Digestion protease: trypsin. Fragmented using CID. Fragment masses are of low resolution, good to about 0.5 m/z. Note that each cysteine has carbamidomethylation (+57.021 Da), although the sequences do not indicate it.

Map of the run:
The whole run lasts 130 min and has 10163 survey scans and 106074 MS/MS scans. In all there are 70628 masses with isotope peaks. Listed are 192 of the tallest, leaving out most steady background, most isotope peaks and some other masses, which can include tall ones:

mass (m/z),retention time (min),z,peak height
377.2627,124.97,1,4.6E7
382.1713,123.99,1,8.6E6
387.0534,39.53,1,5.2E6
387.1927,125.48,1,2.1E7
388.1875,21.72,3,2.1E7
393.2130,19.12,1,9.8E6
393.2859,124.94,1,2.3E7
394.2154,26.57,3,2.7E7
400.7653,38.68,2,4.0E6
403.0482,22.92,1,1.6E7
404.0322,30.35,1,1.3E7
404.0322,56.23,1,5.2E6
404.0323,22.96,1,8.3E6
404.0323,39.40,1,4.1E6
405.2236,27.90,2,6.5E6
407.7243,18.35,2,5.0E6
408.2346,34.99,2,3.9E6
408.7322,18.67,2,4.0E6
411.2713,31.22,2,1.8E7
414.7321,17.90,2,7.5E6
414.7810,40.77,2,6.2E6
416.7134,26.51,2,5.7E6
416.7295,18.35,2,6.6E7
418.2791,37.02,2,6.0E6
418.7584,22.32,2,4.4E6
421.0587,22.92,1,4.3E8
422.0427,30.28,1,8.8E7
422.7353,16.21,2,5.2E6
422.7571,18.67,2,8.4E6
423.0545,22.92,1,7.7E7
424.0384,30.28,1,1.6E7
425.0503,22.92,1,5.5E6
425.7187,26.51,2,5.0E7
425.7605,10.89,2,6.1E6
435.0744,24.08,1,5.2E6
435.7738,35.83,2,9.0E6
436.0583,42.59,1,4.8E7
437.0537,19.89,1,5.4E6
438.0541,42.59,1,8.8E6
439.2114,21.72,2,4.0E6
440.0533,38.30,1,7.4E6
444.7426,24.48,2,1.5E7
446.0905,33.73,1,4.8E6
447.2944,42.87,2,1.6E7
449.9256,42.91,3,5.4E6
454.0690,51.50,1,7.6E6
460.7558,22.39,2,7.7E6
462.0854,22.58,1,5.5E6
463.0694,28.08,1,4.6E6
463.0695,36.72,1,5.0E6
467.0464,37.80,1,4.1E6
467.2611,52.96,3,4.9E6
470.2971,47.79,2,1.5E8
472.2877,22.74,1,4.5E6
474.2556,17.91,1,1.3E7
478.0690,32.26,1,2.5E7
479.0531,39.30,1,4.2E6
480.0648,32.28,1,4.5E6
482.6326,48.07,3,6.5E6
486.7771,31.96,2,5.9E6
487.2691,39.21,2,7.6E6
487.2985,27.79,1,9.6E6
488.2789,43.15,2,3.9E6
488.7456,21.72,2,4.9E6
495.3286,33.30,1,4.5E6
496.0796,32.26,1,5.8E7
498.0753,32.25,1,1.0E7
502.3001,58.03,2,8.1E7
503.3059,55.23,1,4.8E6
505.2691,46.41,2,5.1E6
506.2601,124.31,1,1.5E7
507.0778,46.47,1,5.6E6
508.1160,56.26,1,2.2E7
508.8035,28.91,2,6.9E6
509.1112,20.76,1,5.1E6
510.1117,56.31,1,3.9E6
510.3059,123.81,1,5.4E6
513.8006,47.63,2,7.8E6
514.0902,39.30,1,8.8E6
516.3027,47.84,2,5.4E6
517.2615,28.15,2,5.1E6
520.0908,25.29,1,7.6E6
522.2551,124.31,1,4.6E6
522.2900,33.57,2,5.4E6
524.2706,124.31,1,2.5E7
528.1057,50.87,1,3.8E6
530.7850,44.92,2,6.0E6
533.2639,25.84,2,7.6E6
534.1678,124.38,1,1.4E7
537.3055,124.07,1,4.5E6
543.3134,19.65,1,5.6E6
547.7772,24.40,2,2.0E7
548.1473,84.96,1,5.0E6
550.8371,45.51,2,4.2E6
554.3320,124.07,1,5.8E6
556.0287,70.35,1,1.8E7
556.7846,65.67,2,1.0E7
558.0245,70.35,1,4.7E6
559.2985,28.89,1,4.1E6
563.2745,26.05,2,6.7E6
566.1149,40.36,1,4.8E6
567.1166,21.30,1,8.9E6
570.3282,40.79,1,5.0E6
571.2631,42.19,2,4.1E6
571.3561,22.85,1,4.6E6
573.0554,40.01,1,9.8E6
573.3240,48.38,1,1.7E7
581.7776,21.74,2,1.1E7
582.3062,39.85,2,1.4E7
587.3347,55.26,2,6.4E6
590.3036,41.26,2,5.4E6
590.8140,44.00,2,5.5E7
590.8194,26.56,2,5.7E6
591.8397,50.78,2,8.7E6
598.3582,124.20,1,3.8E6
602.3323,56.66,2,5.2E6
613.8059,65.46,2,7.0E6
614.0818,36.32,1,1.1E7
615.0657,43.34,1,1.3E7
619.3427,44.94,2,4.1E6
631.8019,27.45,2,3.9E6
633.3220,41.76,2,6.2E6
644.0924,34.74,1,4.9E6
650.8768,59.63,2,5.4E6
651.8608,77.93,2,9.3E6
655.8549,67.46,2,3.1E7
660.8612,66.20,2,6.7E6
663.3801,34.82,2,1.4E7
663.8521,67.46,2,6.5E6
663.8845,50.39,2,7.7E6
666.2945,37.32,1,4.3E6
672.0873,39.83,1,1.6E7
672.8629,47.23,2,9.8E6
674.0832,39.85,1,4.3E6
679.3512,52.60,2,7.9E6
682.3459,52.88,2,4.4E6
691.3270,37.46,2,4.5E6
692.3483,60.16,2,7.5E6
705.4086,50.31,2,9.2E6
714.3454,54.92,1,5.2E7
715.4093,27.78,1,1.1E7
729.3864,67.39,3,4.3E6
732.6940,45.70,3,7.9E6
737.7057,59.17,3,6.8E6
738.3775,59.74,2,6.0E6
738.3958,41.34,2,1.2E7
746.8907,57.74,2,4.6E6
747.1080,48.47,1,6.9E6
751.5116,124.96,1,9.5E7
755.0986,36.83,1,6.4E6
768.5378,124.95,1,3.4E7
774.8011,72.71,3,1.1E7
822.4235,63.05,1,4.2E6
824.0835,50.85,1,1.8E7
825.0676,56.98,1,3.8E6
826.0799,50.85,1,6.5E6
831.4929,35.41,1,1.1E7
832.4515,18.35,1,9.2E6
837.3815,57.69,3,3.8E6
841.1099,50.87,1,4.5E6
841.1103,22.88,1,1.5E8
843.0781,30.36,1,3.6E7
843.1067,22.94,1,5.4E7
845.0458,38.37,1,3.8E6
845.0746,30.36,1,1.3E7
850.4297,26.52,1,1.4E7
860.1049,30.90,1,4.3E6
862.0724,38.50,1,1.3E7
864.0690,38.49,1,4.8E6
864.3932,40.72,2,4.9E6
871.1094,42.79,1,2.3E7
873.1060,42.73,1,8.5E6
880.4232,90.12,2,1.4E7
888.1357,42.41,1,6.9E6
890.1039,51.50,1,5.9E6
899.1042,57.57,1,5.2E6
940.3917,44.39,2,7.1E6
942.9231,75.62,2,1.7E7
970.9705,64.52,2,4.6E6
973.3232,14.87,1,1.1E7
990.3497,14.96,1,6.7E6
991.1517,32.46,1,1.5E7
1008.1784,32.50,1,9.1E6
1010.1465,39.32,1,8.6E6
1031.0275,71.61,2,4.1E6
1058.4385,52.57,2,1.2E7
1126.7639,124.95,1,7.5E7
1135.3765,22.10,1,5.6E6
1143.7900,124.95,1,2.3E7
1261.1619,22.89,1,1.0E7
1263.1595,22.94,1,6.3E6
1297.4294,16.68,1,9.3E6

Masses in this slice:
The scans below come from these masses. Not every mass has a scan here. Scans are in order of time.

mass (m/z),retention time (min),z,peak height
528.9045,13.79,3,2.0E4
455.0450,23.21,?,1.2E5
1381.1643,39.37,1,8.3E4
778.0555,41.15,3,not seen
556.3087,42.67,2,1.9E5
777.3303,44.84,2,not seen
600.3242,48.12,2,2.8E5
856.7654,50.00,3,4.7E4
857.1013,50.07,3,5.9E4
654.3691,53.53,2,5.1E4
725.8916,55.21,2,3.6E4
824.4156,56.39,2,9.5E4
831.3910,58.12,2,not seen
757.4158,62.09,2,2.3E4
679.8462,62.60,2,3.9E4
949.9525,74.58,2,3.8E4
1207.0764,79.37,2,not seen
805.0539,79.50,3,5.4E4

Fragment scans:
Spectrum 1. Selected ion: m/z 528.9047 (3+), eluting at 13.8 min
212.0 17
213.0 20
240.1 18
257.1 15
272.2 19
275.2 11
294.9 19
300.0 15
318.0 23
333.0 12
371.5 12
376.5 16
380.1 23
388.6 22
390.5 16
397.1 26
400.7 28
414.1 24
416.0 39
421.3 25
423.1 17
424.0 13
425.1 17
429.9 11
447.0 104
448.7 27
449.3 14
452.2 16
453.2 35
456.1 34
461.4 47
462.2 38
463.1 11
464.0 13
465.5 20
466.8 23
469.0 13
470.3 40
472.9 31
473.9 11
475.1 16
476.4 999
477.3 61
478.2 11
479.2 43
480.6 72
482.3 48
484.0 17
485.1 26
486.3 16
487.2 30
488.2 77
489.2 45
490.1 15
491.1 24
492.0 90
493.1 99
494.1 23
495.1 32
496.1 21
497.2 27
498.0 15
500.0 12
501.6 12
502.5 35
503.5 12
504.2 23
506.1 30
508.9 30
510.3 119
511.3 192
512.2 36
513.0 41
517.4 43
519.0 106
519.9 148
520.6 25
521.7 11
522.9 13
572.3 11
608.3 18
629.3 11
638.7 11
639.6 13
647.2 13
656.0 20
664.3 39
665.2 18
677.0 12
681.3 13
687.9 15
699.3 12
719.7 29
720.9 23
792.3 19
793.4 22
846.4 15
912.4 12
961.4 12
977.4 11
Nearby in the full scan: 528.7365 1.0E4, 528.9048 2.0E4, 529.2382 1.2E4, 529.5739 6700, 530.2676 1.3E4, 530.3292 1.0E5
Likeliest peptide: NHQPMGQQNSGMQK (fairly high, 90%)
Explained peaks:
| m/z | ion |
|---|---|
| 664.3 | y6 |
| 380.1 | b3 |
| 793.4 | b7 |

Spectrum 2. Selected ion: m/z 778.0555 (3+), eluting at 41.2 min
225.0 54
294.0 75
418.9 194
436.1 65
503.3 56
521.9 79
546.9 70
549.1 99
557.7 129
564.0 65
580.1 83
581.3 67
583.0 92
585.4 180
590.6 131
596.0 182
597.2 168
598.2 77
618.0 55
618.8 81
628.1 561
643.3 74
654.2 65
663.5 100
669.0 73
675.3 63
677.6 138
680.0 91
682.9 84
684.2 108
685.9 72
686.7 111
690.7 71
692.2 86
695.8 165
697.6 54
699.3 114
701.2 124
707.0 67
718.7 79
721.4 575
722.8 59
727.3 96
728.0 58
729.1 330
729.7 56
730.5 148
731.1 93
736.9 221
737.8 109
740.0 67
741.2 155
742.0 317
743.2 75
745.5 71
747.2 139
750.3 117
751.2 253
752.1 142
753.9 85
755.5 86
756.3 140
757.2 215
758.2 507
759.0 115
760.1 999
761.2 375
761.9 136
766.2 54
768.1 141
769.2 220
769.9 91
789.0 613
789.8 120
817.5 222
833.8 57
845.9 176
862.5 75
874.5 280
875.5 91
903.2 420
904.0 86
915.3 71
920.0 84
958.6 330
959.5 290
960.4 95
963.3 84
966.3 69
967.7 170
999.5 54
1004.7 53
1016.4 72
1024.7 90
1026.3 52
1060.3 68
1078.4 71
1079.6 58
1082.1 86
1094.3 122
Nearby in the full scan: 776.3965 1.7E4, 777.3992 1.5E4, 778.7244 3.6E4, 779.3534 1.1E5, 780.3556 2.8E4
Likeliest peptide: AVLDEGGGGPPGAPN[+0.9840]GGDAAVATRPK (fairly high, 85%)
Explained peaks:
| m/z | ion |
|---|---|
| 760.1 | b18^2+ |
| 789.0 | y17^2+ |
| 721.4 | y24^3+ |
| 628.1 | y13^2+ |
| 903.2 | y21^2+ |
| 874.5 | y20^2+ |
| 817.5 | y18^2+ |
| 585.4 | b6 |
| 845.9 | y19^2+ |
| 756.3 | b9 |
| 699.3 | b8 |
| 663.5 | y14^2+ |
| 692.2 | y15^2+ |
| 1078.4 | b13 |
| 1079.6 | b13 iso1 |

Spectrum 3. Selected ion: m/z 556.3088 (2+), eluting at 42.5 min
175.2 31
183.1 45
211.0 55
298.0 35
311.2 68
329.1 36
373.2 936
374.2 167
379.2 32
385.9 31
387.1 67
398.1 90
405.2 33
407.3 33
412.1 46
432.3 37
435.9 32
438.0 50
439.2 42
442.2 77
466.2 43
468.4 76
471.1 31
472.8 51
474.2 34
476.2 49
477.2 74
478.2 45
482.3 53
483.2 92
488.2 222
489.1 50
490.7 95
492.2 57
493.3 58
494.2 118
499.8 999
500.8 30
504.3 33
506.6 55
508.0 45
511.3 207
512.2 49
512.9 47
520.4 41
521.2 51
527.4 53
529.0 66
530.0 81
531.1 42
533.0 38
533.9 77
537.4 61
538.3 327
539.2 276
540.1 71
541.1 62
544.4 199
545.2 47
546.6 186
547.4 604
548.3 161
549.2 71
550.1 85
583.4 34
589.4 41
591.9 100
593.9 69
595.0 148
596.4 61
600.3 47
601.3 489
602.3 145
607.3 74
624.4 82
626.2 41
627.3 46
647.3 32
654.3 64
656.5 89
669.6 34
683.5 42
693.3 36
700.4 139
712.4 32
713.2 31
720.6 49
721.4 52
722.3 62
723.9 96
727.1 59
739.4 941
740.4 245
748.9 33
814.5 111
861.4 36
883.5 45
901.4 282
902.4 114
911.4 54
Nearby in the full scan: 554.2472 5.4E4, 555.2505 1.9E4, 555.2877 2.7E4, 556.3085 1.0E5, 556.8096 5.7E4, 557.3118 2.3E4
Likeliest peptide: LPSNVLDPTR (high, 99%)
Explained peaks:
| m/z | ion |
|---|---|
| 499.8 | y9^2+ |
| 739.4 | b7 |
| 373.2 | y3 |
| 547.4 | p-18^2+ |
| 601.3 | y5 |
| 901.4 | y8 |
| 740.4 | b7 iso1 |
| 488.2 | y4 |
| 511.3 | b5 |
| 374.2 | y3 iso1 |
| 602.3 | y5 iso1 |
| 700.4 | y6 |
| 494.2 | b5-17 |
| 902.4 | y8 iso1 |
| 814.5 | y7 |
| 490.7 | y9-18^2+ |
| 624.4 | b6 |
| 607.3 | b6-17 |
| 493.3 | b5-18 |
| 211.0 | b2 |
| 721.4 | b7-18 |
| 489.1 | y4 iso1 |
| 512.2 | b5 iso1 |
| 412.1 | b4 |
| 183.1 | a2 |
| 175.2 | y1 |

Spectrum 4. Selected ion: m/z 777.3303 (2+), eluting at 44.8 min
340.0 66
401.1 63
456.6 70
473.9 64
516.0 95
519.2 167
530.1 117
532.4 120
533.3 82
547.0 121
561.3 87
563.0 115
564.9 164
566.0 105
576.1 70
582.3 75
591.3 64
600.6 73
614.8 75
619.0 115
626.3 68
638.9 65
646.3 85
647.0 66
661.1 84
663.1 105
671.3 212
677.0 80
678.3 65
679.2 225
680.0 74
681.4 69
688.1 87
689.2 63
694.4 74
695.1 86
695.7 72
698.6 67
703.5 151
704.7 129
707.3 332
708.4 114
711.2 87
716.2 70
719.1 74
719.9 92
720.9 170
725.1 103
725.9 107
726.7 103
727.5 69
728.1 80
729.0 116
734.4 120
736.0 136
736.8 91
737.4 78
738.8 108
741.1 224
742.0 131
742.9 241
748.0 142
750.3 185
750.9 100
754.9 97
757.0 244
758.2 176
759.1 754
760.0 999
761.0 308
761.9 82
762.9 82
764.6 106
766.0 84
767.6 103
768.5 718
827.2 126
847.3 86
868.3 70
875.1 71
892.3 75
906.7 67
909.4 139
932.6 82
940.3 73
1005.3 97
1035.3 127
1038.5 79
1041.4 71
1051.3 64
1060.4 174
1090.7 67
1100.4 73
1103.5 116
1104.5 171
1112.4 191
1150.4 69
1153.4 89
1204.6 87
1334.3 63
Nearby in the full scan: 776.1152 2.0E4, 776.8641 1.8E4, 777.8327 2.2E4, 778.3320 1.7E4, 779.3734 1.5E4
Likeliest peptide: ISAEDEMAGMDQTR (high, 99%)
Explained peaks:
| m/z | ion |
|---|---|
| 768.5 | p-18^2+ |
| 707.3 | y6 |
| 720.9 | y13^2+ |
| 519.2 | y4 |
| 909.4 | y8 |
| 1035.3 | b10 |
| 708.4 | y6 iso1 |
| 516.0 | b5 |
| 1153.4 | y10 |
| 847.3 | b8 |
| 1038.5 | y9 |
| 892.3 | y8-17 |
| 1150.4 | b11 |
| 401.1 | b4 |

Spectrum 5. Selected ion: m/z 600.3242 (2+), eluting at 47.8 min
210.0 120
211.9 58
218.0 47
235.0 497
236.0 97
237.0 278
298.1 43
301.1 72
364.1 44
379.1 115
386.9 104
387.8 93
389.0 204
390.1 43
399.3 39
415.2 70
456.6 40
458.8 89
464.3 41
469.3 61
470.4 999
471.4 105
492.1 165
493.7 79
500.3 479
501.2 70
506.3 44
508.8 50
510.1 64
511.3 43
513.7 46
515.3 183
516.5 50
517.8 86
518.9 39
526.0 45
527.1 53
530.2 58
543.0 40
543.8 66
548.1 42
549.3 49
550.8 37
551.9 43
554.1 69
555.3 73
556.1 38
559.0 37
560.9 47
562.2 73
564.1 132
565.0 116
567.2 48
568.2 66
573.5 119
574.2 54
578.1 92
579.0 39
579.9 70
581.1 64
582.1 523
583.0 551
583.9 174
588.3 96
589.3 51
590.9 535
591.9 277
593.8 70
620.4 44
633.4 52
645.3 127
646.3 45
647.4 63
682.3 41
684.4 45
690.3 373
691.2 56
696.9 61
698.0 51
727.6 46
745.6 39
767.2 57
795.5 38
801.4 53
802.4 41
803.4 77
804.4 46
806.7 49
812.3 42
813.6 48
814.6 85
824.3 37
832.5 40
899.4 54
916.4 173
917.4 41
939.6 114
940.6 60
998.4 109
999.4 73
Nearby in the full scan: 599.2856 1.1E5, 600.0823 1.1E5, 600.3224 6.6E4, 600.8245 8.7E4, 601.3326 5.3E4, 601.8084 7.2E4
Likeliest peptide: EAPVIGAFNPGK (high, 99%)
Explained peaks:
| m/z | ion |
|---|---|
| 590.9 | p-18^2+ |
| 500.3 | y10^2+ |
| 690.3 | y7 |
| 492.1 | b5-18 |
| 379.1 | b4-18 |
| 803.4 | y8 |
| 562.2 | y5 |
| 301.1 | y3 |
| 415.2 | y4 |
| 691.2 | y7 iso1 |
| 899.4 | b9 |
| 633.4 | y6 |
| 549.3 | b6-18 |
| 567.2 | b6 |
| 804.4 | y8 iso1 |
| 620.4 | b7-18 |
| 298.1 | b3 |

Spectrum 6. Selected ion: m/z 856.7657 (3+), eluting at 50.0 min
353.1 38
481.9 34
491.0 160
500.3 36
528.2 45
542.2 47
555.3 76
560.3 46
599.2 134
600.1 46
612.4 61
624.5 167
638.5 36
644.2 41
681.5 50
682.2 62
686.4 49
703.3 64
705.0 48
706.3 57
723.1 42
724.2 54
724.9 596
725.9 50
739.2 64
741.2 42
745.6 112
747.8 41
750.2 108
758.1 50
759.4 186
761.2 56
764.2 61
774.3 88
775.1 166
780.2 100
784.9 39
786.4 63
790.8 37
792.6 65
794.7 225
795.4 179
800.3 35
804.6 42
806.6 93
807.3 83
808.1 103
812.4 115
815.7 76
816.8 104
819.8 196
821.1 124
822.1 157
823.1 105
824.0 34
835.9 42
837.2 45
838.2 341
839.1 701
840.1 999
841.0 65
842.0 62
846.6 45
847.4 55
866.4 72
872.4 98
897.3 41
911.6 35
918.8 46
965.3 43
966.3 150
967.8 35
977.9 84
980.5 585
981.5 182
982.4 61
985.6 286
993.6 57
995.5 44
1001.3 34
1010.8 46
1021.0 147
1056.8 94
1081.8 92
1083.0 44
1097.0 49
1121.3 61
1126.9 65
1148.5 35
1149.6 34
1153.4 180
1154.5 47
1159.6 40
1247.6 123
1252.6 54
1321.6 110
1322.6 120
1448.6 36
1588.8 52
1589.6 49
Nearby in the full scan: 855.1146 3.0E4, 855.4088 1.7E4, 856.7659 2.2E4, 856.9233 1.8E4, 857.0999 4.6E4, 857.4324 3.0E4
Likeliest peptide: VEVEAAPEPEAAQPAVPAAEPEAPAK (high, 99%)
Explained peaks:
| m/z | ion |
|---|---|
| 980.5 | y10 |
| 985.6 | y20^2+ |
| 794.7 | b16^2+ |
| 759.4 | y16^2+ |
| 981.5 | y10 iso1 |
| 624.5 | y13^2+ |
| 491.0 | y10^2+ |
| 1021.0 | y21^2+ |
| 599.2 | b6 |
| 1247.6 | y13 |
| 812.4 | y8 |
| 745.6 | b15^2+ |
| 1321.6 | b13 |
| 872.4 | y18^2+ |
| 1056.8 | y22^2+ |
| 807.3 | b8-18 |
| 866.4 | y9-17 |
| 612.4 | y6 |
| 1121.3 | y23^2+ |
| 1588.8 | b16 |
| 1589.6 | b16 iso1 |
| 600.1 | b6 iso1 |
| 528.2 | b5 |
| 500.3 | a5 |

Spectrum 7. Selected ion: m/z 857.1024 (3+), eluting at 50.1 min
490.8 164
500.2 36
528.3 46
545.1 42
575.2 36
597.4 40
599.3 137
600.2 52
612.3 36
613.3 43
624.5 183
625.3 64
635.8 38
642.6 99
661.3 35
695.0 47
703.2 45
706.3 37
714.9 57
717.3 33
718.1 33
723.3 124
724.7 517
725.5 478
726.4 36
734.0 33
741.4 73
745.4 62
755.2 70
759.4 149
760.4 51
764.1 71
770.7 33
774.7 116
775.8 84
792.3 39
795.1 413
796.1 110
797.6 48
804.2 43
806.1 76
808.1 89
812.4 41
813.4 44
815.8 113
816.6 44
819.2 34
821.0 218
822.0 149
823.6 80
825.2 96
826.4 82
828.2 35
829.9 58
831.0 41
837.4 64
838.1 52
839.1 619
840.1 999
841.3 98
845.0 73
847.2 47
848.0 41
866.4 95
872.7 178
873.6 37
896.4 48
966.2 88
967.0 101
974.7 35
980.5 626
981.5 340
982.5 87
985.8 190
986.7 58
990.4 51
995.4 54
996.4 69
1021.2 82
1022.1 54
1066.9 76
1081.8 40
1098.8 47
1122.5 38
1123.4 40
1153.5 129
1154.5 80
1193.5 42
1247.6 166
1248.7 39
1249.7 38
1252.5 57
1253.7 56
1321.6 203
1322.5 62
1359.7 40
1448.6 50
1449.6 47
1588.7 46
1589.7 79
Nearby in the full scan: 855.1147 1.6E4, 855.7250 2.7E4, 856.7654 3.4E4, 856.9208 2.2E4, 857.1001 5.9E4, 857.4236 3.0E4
Likeliest peptide: VEVEAAPEPEAAQPAVPAAEPEAPAK at M+1 (fairly high, 90%)
Explained peaks:
| m/z | ion |
|---|---|
| 980.5 | y10 |
| 795.1 | b16^2+ |
| 981.5 | y10 iso1 |
| 1321.6 | b13 |
| 985.8 | y20^2+ |
| 624.5 | y13^2+ |
| 872.7 | y18^2+ |
| 1247.6 | y13 |
| 490.8 | y10^2+ |
| 759.4 | y16^2+ |
| 599.3 | b6 |
| 723.3 | y7-18 |
| 825.2 | b8 |
| 866.4 | y9-17 |
| 1021.2 | y21^2+ |
| 741.4 | y7 |
| 1322.5 | b13 iso1 |
| 600.2 | b6 iso1 |
| 528.3 | b5 |
| 1588.7 | b16 |
| 1193.5 | b12 |
| 812.4 | y8 |
| 1248.7 | y13 iso1 |
| 1122.5 | b11 |
| 612.3 | y6 |

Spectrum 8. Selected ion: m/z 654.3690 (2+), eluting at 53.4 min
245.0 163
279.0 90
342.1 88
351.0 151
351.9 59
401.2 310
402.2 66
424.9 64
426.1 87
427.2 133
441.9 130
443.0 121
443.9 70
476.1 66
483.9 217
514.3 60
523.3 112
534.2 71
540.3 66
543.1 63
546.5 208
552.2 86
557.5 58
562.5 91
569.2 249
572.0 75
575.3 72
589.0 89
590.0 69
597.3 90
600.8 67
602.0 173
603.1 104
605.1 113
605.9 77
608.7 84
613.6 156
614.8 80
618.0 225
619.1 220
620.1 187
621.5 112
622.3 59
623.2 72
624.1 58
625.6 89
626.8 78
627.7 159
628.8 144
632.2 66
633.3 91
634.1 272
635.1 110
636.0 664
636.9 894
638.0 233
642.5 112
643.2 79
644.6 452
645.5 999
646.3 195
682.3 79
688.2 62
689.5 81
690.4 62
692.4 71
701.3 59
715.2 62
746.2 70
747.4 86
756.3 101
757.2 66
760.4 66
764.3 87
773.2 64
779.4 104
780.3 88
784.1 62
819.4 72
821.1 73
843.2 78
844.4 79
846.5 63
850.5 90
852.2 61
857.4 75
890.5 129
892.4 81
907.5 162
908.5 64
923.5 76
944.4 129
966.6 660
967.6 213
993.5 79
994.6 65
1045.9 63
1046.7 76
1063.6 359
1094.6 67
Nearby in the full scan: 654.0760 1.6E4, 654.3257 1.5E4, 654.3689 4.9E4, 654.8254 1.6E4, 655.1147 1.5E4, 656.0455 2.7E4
Likeliest peptide: VNGAPIELIRPE (high, 99%)
Explained peaks:
| m/z | ion |
|---|---|
| 645.5 | p-18^2+ |
| 966.6 | y8 |
| 1063.6 | b10 |
| 401.2 | y3 |
| 483.9 | y8^2+ |
| 967.6 | y8 iso1 |
| 245.0 | y2 |
| 907.5 | b9 |
| 890.5 | b9-17 |
| 756.3 | y6 |
| 342.1 | b4 |
| 552.2 | b6 |
| 1046.7 | b10-17 |
| 534.2 | b6-18 |
| 1094.6 | y10 |
| 402.2 | y3 iso1 |
| 908.5 | b9 iso1 |
| 514.3 | y4 |

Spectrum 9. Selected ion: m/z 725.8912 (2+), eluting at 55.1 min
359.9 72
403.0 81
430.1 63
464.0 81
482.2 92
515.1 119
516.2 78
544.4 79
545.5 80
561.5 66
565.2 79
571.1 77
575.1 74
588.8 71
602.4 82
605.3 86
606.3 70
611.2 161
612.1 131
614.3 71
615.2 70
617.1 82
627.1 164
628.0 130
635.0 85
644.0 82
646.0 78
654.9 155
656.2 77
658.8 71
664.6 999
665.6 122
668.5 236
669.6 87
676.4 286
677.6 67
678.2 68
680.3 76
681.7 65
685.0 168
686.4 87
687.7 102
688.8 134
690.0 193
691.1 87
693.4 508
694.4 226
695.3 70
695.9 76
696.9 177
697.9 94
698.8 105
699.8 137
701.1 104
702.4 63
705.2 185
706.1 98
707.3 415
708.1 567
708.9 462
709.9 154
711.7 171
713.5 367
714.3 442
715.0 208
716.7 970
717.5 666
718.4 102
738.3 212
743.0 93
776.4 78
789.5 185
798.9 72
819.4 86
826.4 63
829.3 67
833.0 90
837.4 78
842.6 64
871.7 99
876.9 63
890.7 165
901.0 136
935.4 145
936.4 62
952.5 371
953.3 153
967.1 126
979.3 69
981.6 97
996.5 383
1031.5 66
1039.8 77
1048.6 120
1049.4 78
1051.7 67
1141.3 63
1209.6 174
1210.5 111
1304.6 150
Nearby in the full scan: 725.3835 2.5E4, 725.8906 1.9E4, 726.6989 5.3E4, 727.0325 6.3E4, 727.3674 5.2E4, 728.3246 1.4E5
Likeliest peptide: QIGTVYLTDDVVK (high, 98%)
Explained peaks:
| m/z | ion |
|---|---|
| 716.7 | p-18^2+ |
| 952.5 | y8 |
| 676.4 | y6 |
| 789.5 | y7 |
| 1209.6 | y11 |
| 1304.6 | b12 |
| 1210.5 | y11 iso1 |
| 482.2 | b5-17 |
| 677.6 | y6 iso1 |
| 1051.7 | y9 |

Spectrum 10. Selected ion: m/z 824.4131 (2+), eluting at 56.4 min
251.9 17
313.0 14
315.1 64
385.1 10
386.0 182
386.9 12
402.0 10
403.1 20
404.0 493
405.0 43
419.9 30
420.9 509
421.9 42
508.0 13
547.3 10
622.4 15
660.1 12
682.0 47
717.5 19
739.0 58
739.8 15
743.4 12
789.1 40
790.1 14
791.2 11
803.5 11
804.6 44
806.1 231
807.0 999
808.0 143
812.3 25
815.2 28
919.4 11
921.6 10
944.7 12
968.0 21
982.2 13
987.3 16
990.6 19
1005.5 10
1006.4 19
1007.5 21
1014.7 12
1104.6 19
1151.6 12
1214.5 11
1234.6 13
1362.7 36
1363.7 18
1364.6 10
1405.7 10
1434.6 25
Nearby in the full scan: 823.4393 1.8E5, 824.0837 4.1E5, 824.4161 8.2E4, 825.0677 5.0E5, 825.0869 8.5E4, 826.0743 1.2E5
Likeliest peptide: GLNPDYEDPVILSSK at M+1 (very low, 15%); GLN[+0.9840]PDYEDPVILSSK (very low, 15%)
Explained peaks for the first candidate:
| m/z | ion |
|---|---|
| 420.9 | y8-18^2+ |
| 739.0 | y13^2+ |
| 682.0 | y12^2+ |
| 789.1 | b7 |
| 1362.7 | y12 |
| 1363.7 | y12 iso1 |
| 790.1 | b7 iso1 |

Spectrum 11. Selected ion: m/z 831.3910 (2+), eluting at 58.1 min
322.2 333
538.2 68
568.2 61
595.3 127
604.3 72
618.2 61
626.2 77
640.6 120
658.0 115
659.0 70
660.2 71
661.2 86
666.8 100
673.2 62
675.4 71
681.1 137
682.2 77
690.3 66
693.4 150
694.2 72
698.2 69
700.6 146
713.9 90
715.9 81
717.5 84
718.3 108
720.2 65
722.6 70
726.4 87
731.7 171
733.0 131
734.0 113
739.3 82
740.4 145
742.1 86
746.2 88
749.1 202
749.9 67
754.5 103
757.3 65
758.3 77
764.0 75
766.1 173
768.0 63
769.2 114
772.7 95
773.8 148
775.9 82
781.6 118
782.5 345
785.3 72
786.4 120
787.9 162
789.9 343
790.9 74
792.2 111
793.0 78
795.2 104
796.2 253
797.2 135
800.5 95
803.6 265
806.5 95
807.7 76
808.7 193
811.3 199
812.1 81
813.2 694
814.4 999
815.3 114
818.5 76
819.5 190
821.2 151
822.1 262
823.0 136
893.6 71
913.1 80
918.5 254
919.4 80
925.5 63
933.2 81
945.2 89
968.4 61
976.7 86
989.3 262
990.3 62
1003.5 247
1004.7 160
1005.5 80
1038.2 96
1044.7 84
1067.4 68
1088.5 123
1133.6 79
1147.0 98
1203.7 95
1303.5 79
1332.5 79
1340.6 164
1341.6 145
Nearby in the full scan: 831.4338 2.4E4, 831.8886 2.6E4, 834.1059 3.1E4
Likeliest peptide: SLEEDVASHVTGDFR (high, 99%)
Explained peaks:
| m/z | ion |
|---|---|
| 814.4 | y7-17 or b8-17 |
| 813.2 | b8-18 |
| 322.2 | y2 |
| 989.3 | y9 |
| 918.5 | y8 |
| 1340.6 | b13 |
| 787.9 | y14^2+ |
| 1341.6 | b13 iso1 |
| 595.3 | y5 |
| 1088.5 | y10 |
| 666.8 | y12^2+ |
| 1203.7 | y11 |
| 726.4 | b7-18 |
| 919.4 | y8 iso1 |
| 1332.5 | y12 |
| 1067.4 | b10 |
| 990.3 | y9 iso1 |
| 673.2 | b6 |
| 968.4 | b9 |

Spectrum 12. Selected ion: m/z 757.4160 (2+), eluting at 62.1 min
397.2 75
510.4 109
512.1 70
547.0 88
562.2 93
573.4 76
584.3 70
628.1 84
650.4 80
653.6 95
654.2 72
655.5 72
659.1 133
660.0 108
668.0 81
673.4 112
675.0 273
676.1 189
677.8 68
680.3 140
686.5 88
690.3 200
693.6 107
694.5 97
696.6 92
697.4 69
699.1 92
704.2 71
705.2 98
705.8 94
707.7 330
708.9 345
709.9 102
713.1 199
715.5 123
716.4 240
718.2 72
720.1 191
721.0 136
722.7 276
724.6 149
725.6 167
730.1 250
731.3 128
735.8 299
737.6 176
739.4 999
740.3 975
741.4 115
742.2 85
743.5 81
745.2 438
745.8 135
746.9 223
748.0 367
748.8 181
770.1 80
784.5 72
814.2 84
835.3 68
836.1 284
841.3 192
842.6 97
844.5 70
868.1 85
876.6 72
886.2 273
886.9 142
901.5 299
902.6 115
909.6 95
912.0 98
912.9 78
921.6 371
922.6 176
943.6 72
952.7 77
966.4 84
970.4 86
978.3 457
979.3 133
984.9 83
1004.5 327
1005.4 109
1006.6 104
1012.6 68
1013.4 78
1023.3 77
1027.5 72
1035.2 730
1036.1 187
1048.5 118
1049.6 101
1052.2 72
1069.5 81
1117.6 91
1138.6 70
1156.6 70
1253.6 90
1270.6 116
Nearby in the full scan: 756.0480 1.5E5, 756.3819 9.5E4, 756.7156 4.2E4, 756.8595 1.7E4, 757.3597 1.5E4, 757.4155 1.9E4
Likeliest peptide: APDIIYGNVLVDPK (fairly high, 90%)
Explained peaks:
| m/z | ion |
|---|---|
| 748.0 | p-18^2+ |
| 1004.5 | y9 |
| 730.1 | b7 |
| 841.3 | y8 |
| 731.3 | b7 iso1 |
| 1270.6 | b12 |
| 673.4 | y12^2+ or b6 |
| 1005.4 | y9 iso1 |
| 1117.6 | y10 |
| 1253.6 | b12-17 |
| 397.2 | b4 |
| 943.6 | b9 |
| 784.5 | y7 |
| 1138.6 | b11-17 |
| 844.5 | b8 |

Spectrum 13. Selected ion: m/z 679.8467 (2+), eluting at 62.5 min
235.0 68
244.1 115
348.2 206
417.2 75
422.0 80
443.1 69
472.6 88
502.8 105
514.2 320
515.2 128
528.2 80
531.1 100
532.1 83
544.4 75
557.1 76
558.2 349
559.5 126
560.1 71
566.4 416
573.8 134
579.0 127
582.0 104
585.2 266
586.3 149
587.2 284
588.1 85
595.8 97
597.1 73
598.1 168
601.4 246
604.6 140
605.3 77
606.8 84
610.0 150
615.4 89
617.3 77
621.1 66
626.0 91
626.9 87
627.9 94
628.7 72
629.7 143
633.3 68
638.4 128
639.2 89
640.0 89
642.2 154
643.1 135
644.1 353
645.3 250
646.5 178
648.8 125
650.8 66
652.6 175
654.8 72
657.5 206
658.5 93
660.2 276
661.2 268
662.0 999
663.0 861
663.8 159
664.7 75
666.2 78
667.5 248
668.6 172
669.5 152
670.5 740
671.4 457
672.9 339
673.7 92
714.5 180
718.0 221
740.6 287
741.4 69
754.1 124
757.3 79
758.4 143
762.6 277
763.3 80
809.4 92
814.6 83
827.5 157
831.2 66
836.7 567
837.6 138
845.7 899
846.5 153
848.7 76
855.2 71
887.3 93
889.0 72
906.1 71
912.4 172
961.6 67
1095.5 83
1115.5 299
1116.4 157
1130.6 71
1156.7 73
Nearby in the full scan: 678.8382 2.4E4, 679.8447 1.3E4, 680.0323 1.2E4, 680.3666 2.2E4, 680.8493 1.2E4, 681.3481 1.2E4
Likeliest peptide: AMEEALIEDIPK (high, 99%)
Explained peaks:
| m/z | ion |
|---|---|
| 670.5 | p-18^2+ |
| 514.2 | b5-18 or y9^2+ |
| 1115.5 | b10 |
| 601.4 | y5 |
| 714.5 | y6 |
| 1116.4 | b10 iso1 |
| 827.5 | y7 |
| 758.4 | b7 |
| 579.0 | y10^2+ |
| 244.1 | y2 |
| 887.3 | b8 |
| 617.3 | a6 |
| 1156.7 | y10 |
| 443.1 | b4-18 |

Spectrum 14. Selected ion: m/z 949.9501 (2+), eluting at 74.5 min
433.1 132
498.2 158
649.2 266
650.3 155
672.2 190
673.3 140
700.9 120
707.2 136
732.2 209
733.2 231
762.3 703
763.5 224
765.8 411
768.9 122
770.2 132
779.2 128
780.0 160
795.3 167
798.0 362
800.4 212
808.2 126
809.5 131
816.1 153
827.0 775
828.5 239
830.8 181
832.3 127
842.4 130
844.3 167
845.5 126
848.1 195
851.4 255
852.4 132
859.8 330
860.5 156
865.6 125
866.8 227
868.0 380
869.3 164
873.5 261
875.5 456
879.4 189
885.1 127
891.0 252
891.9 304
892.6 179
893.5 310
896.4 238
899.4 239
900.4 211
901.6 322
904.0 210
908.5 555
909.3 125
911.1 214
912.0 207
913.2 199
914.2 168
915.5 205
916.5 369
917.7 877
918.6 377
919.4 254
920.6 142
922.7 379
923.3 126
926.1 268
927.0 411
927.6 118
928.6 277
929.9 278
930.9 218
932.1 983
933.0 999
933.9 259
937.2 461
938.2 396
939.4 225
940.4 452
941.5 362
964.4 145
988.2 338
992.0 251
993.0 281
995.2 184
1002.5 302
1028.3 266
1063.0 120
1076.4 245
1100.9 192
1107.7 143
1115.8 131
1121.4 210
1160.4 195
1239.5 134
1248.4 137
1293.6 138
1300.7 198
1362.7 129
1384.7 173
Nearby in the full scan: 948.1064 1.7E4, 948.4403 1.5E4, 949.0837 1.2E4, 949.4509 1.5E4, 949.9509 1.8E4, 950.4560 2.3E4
Likeliest peptide: FGFANDCVLILTDEER (fairly high, 90%)
Explained peaks:
| m/z | ion |
|---|---|
| 762.3 | y6 |
| 875.5 | y7 |
| 988.2 | y8 |
| 649.2 | y5 |
| 763.5 | y6 iso1 |
| 795.3 | b7-17 |
| 433.1 | y3 |
| 1362.7 | y11 |

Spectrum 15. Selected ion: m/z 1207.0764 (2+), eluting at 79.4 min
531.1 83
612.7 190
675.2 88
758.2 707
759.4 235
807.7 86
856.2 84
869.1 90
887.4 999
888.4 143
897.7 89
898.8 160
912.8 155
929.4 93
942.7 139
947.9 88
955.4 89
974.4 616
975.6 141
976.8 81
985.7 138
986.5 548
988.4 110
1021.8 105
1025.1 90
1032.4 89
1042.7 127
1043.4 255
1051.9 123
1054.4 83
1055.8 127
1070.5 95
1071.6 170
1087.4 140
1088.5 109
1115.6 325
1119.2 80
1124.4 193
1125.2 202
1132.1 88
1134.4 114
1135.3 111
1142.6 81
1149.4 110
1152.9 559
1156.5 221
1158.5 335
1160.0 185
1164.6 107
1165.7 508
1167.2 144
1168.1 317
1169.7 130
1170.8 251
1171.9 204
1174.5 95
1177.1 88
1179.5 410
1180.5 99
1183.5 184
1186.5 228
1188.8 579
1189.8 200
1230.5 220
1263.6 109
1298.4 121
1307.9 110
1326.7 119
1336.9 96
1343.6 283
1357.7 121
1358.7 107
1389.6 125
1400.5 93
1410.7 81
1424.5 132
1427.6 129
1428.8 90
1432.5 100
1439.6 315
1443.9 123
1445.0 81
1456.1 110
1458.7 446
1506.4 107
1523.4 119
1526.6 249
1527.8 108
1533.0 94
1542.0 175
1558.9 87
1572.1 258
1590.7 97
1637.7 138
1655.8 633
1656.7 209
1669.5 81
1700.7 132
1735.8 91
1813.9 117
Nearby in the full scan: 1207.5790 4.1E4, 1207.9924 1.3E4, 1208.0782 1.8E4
Likeliest peptide: VYSSYLELDLDEVEPCLSGPK (high, 99%)
Explained peaks:
| m/z | ion |
|---|---|
| 887.4 | y8 |
| 758.2 | y7 |
| 1655.8 | b14 |
| 986.5 | y9 |
| 1458.7 | y13 |
| 1115.6 | y10 |
| 1343.6 | y12 |
| 759.4 | y7 iso1 |
| 1230.5 | y11 |
| 1656.7 | b14 iso1 |
| 1183.5 | b10 |
| 888.4 | y8 iso1 |
| 1637.7 | b14-18 |
| 1700.7 | y15 |
| 1427.6 | b12 |
| 1326.7 | y12-17 |
| 1813.9 | y16 |
| 1070.5 | b9 |
| 1428.8 | b12 iso1 |
| 955.4 | b8 |

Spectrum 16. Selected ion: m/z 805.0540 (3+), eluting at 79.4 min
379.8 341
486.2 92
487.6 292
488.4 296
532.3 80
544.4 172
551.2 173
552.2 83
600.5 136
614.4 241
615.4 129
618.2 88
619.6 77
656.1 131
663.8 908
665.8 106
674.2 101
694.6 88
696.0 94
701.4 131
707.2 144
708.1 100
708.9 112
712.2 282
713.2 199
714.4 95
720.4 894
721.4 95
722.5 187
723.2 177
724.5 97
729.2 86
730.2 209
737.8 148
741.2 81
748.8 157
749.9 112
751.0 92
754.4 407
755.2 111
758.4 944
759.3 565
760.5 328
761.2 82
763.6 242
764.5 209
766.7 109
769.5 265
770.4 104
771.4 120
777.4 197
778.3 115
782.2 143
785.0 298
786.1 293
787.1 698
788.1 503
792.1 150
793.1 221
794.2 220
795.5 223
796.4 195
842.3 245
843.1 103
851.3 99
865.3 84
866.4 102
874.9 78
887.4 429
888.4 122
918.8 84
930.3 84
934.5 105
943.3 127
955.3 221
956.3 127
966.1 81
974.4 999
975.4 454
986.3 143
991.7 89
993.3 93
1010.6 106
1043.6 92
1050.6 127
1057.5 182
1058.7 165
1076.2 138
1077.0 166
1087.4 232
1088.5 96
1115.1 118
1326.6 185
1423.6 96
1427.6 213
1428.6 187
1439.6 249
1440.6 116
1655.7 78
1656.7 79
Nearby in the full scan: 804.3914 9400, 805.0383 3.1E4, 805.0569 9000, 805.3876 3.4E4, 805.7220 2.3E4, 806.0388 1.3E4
The same neutral mass as scan 15, at another charge and at about the same time. Shared peaks include scan 15's b8, b12, b14, y7, y8 and y9.
Likeliest peptide: VYSSYLELDLDEVEPCLSGPK (high, 99%)
Explained peaks:
| m/z | ion |
|---|---|
| 758.4 | y7 |
| 759.3 | y7 iso1 |
| 887.4 | y8 |
| 379.8 | y7^2+ |
| 842.3 | b7 |
| 955.3 | b8 |
| 1427.6 | b12 |
| 1428.6 | b12 iso1 |
| 986.3 | y9 |
| 1076.2 | y19^2+ |
| 956.3 | b8 iso1 |
| 888.4 | y8 iso1 |
| 843.1 | b7 iso1 |
| 1656.7 | b14 iso1 |
| 1655.7 | b14 |

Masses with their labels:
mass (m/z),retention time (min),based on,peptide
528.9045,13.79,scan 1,NHQPMGQQNSGMQK
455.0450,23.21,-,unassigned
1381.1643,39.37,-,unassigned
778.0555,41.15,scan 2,AVLDEGGGGPPGAPN[+0.9840]GGDAAVATRPK
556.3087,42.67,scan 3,LPSNVLDPTR
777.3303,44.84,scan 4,ISAEDEMAGMDQTR
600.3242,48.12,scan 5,EAPVIGAFNPGK
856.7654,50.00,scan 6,VEVEAAPEPEAAQPAVPAAEPEAPAK
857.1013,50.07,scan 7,VEVEAAPEPEAAQPAVPAAEPEAPAK at M+1
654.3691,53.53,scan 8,VNGAPIELIRPE
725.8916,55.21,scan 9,QIGTVYLTDDVVK
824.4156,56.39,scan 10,GLNPDYEDPVILSSK at M+1 (only a guess)
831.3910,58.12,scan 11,SLEEDVASHVTGDFR
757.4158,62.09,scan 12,APDIIYGNVLVDPK
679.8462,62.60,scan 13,AMEEALIEDIPK
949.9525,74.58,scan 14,FGFANDCVLILTDEER
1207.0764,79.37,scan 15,VYSSYLELDLDEVEPCLSGPK
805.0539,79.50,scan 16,VYSSYLELDLDEVEPCLSGPK